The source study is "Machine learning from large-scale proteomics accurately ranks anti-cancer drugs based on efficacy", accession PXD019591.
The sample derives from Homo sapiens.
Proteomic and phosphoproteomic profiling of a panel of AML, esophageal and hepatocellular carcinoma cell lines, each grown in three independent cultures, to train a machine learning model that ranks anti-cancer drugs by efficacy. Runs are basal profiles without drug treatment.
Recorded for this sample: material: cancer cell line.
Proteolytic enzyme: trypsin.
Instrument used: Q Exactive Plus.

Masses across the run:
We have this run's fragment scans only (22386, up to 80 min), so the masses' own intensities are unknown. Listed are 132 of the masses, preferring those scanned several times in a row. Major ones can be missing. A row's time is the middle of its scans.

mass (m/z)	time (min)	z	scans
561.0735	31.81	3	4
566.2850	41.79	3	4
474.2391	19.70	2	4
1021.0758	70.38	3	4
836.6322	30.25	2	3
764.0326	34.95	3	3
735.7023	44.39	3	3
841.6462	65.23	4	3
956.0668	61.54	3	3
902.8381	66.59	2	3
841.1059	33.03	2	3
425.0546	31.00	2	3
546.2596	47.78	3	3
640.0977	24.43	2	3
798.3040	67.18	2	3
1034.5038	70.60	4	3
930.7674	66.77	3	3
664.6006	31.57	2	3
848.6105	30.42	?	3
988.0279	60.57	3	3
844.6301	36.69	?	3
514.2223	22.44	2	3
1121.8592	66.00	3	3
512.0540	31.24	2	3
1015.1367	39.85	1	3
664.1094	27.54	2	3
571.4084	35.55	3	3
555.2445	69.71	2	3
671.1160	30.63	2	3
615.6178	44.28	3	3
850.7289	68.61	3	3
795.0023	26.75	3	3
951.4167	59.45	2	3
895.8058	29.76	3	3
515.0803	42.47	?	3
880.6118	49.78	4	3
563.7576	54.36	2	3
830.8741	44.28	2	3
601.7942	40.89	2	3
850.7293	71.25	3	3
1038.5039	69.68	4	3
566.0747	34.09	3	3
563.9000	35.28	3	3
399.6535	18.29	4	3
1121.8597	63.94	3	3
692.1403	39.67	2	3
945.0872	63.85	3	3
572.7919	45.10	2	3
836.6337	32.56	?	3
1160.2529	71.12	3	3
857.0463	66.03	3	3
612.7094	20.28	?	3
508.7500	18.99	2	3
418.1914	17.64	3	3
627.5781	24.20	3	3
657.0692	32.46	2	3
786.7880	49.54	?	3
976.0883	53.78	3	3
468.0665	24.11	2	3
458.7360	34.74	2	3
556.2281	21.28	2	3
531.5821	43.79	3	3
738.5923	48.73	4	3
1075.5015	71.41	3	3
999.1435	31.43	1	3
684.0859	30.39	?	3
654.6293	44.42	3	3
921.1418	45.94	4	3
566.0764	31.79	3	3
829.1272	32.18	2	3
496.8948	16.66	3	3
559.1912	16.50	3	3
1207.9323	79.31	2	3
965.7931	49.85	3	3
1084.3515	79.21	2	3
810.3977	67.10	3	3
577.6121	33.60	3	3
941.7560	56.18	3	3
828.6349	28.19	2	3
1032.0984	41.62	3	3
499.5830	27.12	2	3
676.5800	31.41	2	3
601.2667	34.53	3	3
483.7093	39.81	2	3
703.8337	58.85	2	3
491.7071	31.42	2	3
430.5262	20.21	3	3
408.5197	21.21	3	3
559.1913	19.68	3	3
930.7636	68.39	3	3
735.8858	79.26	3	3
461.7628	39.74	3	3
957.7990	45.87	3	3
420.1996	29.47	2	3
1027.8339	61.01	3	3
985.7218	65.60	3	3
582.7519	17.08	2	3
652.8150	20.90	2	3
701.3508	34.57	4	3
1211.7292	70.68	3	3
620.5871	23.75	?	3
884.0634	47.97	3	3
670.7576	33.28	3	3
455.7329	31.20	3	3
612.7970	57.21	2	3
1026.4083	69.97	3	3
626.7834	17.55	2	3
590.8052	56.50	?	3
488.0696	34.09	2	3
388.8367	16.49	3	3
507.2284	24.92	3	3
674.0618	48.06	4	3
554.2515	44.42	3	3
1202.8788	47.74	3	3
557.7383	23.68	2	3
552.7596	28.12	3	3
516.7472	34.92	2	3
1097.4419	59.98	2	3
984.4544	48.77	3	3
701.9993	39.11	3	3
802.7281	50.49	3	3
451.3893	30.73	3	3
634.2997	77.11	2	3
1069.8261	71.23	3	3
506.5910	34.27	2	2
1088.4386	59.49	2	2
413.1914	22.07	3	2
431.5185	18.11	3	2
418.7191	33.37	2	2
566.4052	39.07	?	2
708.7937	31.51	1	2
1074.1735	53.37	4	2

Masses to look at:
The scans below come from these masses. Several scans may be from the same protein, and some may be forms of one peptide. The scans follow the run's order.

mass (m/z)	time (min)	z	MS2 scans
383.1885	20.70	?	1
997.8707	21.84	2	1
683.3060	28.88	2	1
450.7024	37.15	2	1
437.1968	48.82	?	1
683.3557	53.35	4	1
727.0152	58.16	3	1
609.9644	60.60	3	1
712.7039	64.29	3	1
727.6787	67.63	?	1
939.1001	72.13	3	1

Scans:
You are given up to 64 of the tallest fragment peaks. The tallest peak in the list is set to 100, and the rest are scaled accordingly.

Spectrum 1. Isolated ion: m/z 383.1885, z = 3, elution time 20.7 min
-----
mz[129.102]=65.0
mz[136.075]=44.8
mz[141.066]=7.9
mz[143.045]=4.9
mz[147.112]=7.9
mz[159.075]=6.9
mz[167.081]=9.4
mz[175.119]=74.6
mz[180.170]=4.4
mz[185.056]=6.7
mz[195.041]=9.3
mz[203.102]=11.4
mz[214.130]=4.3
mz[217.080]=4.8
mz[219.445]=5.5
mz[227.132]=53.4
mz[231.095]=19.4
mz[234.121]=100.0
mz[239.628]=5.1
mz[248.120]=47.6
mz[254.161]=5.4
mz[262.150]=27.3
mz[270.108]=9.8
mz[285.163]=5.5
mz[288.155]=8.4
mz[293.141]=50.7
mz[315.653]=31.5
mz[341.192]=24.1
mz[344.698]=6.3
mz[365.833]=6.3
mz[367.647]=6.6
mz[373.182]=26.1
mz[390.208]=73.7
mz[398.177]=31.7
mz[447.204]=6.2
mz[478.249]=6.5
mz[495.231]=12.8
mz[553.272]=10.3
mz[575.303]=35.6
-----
Matched peaks: y1 +K at 147.112 | y3 +HG at 341.192 | y4 +H at 478.249 | y4 2+ at 239.628 | y5 +P at 575.303 | y5 2+ at 288.155 | y6 2+ +L at 344.698 | y1-H2O at 129.102
Proposed peptide: DNTELPHHGK
Match confidence: 70%

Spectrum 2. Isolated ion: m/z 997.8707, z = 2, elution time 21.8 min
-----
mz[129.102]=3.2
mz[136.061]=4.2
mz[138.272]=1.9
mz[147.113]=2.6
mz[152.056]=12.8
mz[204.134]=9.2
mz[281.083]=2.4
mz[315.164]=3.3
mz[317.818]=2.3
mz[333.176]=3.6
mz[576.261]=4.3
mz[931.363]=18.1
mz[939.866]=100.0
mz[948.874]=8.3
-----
Matched peaks: y1 +K at 147.113 | y2 +G at 204.134 | y3 +E at 333.176 | y5 +NE at 576.261 | y1-H2O at 129.102 | y3-H2O at 315.164 | p-H3PO4 2+ at 948.874
Proposed peptide: QNGSNDSDRYS(ph)DNEEGK
Match confidence: 30%
Could also be: QNGSNDS(ph)DRYSDNEEGK (25%); QNGS(ph)NDSDRYSDNEEGK (20%); QNGSNDSDRY(ph)SDNEEGK (10%)

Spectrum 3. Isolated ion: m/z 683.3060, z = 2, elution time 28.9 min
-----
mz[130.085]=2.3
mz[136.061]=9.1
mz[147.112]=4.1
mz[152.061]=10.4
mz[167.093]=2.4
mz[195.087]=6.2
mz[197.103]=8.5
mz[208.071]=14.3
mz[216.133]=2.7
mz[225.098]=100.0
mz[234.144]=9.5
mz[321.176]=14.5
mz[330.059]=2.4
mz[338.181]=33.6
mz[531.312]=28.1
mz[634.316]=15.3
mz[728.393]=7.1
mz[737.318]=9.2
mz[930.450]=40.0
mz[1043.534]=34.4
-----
Matched peaks: y1 +K at 147.112 | y2 +S at 234.144 | y3 +S at 321.176 | y5 +PL at 531.312 | b2 +SH at 225.098 | b3 +I at 338.181 | y1-NH3 at 130.085 | y2-H2O at 216.133 | y7-H3PO4 at 728.393 | y9-H3PO4 at 930.450 | y10-H3PO4 at 1043.534 | b7-H3PO4 at 737.318 | a2 at 197.103 | p-H3PO4 2+ at 634.316
Proposed peptide: SHISDQS(ph)PLSSK
Match confidence: 95%

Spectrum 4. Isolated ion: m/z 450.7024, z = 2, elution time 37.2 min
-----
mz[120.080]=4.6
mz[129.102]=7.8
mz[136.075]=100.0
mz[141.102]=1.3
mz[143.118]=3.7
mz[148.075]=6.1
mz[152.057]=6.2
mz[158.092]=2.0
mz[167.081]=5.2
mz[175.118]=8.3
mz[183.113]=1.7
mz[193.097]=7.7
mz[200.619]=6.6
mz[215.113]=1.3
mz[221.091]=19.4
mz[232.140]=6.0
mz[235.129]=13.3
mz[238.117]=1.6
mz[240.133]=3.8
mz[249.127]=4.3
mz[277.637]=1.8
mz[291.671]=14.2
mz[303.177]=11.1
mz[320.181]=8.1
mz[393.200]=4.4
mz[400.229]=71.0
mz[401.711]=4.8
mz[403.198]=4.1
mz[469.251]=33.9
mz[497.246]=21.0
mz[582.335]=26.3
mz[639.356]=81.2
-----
Matched peaks: y1 +R at 175.118 | y2 +G at 232.140 | y3 +A at 303.177 | y4 +P at 400.229 | y4 2+ at 200.619 | b2 +YG at 221.091 | y1-NH3 at 158.092 | y2-NH3 at 215.113 | y5-H3PO4 at 469.251 | y5-H3PO4 2+ at 235.129 | y6-H3PO4 at 582.335 | y6-H3PO4 2+ at 291.671 | y7-H3PO4 at 639.356 | y7-H3PO4 2+ at 320.181 | b4-H3PO4 at 403.198 | a2 at 193.097 | p-H3PO4 2+ at 401.711 | imm. Y at 136.075
Proposed peptide: YGLS(ph)PAGR
Match confidence: 99%

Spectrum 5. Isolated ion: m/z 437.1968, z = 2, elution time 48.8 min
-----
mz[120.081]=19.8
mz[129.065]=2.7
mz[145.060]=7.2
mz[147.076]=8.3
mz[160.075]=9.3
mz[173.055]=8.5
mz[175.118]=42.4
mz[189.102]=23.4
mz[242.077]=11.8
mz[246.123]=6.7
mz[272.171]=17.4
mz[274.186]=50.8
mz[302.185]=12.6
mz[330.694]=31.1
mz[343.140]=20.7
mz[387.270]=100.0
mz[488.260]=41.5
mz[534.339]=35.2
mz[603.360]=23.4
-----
Matched peaks: y1 +R at 175.118 | y2 +V at 274.186 | y3 +L at 387.270 | y4 +F at 534.339 | b2 +DG at 173.055 | y5-H3PO4 at 603.360 | y5-H3PO4 2+ at 302.185 | y6-H3PO4 2+ at 330.694 | b3-H3PO4 at 242.077 | a2 at 145.060 | imm. F at 120.081
Proposed peptide: DGS(ph)FLVR
Match confidence: 95%

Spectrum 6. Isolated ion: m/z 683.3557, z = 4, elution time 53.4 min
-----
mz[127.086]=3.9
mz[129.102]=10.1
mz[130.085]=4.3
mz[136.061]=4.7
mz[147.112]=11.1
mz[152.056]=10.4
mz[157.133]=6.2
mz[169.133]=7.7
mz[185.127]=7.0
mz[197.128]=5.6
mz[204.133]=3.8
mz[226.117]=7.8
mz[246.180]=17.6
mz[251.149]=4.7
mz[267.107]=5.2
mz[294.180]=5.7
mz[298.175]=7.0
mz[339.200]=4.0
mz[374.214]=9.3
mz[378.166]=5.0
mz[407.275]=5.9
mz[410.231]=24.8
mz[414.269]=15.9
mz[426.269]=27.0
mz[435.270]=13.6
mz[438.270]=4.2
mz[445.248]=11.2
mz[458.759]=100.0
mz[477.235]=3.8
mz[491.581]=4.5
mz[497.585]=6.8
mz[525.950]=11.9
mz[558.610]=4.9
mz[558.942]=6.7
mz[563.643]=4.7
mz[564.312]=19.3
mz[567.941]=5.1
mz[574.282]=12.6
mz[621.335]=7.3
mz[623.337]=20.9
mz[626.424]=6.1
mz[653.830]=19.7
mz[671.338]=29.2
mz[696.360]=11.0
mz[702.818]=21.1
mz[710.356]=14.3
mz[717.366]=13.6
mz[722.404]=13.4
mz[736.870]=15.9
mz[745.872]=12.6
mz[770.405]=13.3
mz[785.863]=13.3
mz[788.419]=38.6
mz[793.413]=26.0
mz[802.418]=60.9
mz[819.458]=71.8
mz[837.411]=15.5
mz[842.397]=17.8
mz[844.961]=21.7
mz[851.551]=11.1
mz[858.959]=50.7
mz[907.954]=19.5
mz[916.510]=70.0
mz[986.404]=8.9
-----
Matched peaks: y1 +K at 147.112 | y2 +V at 246.180 | y5 +TFE at 623.337 | y6 +V at 722.404 | y7 +P at 819.458 | y7 2+ at 410.231 | y8 +P at 916.510 | y8 2+ at 458.759 | b2 +AL at 185.127 | b4 +LH at 435.270 | b5 +E at 564.312 | b6 +G at 621.335 | b12 2+ at 702.818 | b15 3+ +PSL at 567.941 | b16 2+ +I at 907.954 | y1-H2O at 129.102 | y1-NH3 at 130.085 | b12-H3PO4 2+ at 653.830 | b14-H3PO4 2+ at 745.872 | b14-H2O 2+ at 785.863 | b15-H3PO4 2+ at 802.418 | b15-H2O 2+ at 842.397 | b16-H3PO4 2+ at 858.959 | a2 at 157.133 | a4 at 407.275 | internal PV-CO at 169.133 | internal PV at 197.128 | internal LH at 251.149 | internal HE at 267.107 | internal PPV at 294.180 | internal PSL at 298.175 | internal TFE at 378.166 | internal VTFE at 477.235 | internal PVTFE at 574.282 | internal PPVTFE at 671.338
Proposed peptide: ALLHEGPES(ph)PHRPSLIPPVTFEVK
Match confidence: 95%

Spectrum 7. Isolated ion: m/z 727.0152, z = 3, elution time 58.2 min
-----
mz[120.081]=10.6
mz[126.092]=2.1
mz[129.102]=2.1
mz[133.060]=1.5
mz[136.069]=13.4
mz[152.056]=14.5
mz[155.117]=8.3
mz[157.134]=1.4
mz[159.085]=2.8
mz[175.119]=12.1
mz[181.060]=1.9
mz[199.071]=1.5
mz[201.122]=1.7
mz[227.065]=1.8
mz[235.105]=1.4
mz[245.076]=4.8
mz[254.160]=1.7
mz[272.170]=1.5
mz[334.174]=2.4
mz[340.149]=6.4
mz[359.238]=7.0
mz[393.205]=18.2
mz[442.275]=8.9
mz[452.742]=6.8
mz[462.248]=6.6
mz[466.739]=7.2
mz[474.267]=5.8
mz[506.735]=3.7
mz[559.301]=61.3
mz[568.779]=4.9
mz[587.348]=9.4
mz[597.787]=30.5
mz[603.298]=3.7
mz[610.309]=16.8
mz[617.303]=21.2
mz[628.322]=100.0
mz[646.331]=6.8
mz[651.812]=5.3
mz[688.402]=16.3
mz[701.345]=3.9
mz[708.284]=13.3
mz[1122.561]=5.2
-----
Matched peaks: y1 +R at 175.119 | y3 +AI at 359.238 | y4 +D at 474.267 | y5 +L at 587.348 | y6 +T at 688.402 | b7-H3PO4 2+ at 393.205 | b8-H3PO4 2+ at 466.739 | b10-H3PO4 2+ at 597.787 | internal PRPHD at 603.298 | imm. F at 120.081
Proposed peptide: S(ph)LPRPHDFFDAQTLDAIR
Match confidence: 90%

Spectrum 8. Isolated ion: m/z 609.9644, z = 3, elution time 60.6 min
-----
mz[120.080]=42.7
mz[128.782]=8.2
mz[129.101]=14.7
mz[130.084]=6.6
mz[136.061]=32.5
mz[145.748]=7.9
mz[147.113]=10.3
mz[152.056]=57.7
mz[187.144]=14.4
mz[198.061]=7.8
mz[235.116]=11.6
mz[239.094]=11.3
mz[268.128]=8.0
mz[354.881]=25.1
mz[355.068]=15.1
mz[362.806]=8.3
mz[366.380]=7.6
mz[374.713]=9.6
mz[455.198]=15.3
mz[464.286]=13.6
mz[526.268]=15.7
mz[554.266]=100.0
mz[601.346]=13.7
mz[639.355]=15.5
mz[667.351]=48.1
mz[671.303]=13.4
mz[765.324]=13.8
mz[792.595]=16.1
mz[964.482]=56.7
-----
Matched peaks: y1 +K at 147.113 | y4 +GLF at 464.286 | y5 +H at 601.346 | y6 2+ +F at 374.713 | y8 +DT at 964.482 | b6 at 765.324 | y1-H2O at 129.101 | y1-NH3 at 130.084 | b4-H3PO4 at 455.198 | b5-H3PO4 at 554.266 | b6-H3PO4 at 667.351 | imm. F at 120.080
Proposed peptide: RNDS(ph)VIVDTFHGLFK
Match confidence: 99%

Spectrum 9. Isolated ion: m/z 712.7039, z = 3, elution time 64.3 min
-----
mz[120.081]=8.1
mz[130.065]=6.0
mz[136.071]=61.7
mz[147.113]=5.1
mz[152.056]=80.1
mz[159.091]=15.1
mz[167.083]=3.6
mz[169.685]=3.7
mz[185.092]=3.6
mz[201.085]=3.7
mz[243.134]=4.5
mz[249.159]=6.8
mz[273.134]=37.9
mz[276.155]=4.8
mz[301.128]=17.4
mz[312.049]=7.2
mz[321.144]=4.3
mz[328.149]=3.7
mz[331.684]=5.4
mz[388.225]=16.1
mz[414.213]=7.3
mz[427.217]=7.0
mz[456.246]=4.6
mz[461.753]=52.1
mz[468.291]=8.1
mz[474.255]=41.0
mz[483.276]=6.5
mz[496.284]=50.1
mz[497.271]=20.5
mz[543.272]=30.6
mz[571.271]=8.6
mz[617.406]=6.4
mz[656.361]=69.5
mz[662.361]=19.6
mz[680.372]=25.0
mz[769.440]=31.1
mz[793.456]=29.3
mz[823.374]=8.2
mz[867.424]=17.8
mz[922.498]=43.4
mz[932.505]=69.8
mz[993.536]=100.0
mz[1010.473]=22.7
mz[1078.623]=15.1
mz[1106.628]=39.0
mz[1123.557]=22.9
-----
Matched peaks: y1 +K at 147.113 | y2 +E at 276.155 | y4 +PT at 474.255 | y7 +LLS(ph) at 867.424 | b4 at 496.284 | b6 +PS at 680.372 | b7 +L at 793.456 | b8 +E at 922.498 | b8 2+ at 461.753 | b9 +A at 993.536 | b9 2+ at 497.271 | b10 +I at 1106.628 | y4-H2O at 456.246 | y5-H3PO4 at 543.272 | y6-H3PO4 at 656.361 | y7-H3PO4 at 769.440 | y8-H3PO4 at 932.505 | b6-H2O at 662.361 | b6-H2O 2+ at 331.684 | b7-H2O 2+ at 388.225 | a4 at 468.291 | a10 at 1078.623 | internal PS-H2O at 167.083 | internal PS at 185.092 | internal EA at 201.085 | internal LE at 243.134 | internal PTE at 328.149 | internal PSLE at 427.217
Proposed peptide: REPIPSLEAIYLLS(ph)PTEK
Match confidence: 99%

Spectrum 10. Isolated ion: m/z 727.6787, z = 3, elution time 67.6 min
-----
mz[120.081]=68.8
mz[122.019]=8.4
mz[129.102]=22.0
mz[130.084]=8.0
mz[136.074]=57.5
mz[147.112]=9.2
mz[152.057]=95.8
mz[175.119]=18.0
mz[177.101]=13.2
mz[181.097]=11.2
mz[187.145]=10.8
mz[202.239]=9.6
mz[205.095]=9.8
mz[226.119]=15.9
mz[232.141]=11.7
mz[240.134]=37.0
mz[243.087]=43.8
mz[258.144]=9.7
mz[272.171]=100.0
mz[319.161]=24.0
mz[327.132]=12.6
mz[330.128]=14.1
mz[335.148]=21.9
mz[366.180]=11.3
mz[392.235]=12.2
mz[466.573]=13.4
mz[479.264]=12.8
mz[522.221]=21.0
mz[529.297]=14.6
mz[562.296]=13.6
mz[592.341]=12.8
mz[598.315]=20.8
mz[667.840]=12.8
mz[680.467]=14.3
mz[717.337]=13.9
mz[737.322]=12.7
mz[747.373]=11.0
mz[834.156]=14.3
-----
Matched peaks: y1 +R at 175.119 | y2 +G at 232.141 | b3 +DLH at 366.180 | b4 +I at 479.264 | b4 2+ at 240.134 | b5 +I at 592.341 | imm. F at 120.081
Proposed peptide: DLHIISTGFDEES(ph)AILGAGR
Match confidence: 75%
Could also be: DLHIIS(ph)TGFDEESAILGAGR (10%); DLHIIST(ph)GFDEESAILGAGR (5%)

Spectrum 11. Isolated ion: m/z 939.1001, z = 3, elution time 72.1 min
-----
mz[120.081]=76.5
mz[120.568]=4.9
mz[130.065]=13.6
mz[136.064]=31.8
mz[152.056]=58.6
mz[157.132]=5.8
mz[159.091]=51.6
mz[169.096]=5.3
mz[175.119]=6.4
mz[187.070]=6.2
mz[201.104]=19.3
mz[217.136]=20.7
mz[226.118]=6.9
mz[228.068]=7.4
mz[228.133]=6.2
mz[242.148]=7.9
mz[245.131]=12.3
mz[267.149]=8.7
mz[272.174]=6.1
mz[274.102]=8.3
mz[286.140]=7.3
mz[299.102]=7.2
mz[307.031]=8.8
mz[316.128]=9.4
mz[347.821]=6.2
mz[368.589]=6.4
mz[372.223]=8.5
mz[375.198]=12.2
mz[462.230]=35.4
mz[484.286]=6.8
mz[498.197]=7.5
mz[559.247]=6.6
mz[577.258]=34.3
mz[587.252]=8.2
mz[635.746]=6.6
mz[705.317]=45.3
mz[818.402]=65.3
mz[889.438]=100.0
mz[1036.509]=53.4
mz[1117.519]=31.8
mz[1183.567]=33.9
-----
Matched peaks: y3 +NNK at 375.198 | y4 +S at 462.230 | y5 +D at 577.258 | y6 +Q at 705.317 | y7 +L at 818.402 | y8 +A at 889.438 | y9 +F at 1036.509 | y10 +F at 1183.567 | b2 +ML at 245.131 | b11 at 1117.519 | y5-H2O at 559.247 | b6-H2O at 587.252 | a2 at 217.136 | internal EG at 187.070 | internal VQ at 228.133 | internal LQ at 242.148 | internal SEG at 274.102 | internal VGE at 286.140 | internal WE at 316.128 | imm. F at 120.081 | imm. W at 159.091
Proposed peptide: MLSEGSVGEVQWEAEFFALQDSNNK
Match confidence: 90%

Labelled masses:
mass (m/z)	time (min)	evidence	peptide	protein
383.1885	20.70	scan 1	DNTELPHHGK (uncertain)	INPP5D, if the peptide is right
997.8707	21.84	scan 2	QNGSNDSDRYS(ph)DNEEGK (site uncertain)	TMPO
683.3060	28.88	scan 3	SHISDQS(ph)PLSSK	TMPO
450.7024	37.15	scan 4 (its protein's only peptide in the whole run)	YGLS(ph)PAGR	SOX18 (rests on one peptide)
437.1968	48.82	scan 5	DGS(ph)FLVR	INPP5D (or a close relative)
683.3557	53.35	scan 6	ALLHEGPES(ph)PHRPSLIPPVTFEVK	INPP5D
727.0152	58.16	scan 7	S(ph)LPRPHDFFDAQTLDAIR	AEBP2
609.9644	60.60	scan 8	RNDS(ph)VIVDTFHGLFK	USP11 (or a close relative)
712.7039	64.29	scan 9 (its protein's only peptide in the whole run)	REPIPSLEAIYLLS(ph)PTEK	STXBP2 (rests on one peptide)
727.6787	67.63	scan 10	DLHIISTGFDEES(ph)AILGAGR (site uncertain)	MYCBP2
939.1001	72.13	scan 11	MLSEGSVGEVQWEAEFFALQDSNNK	HOMER3

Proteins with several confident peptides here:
- Scans 2 and 3: 2 peptides of Lamina-associated polypeptide 2, isoform alpha (TMPO, P42166). These scans cover residues 174-190 and 345-356 of its 694 residues.
- Scans 5 and 6: 2 peptides of Phosphatidylinositol 3,4,5-trisphosphate 5-phosphatase 1 (INPP5D, Q92835). These scans cover residues 25-31 and 281-304 of its 1189 residues. 1 of the peptides could also come from a close relative. Scan 1 may belong here too.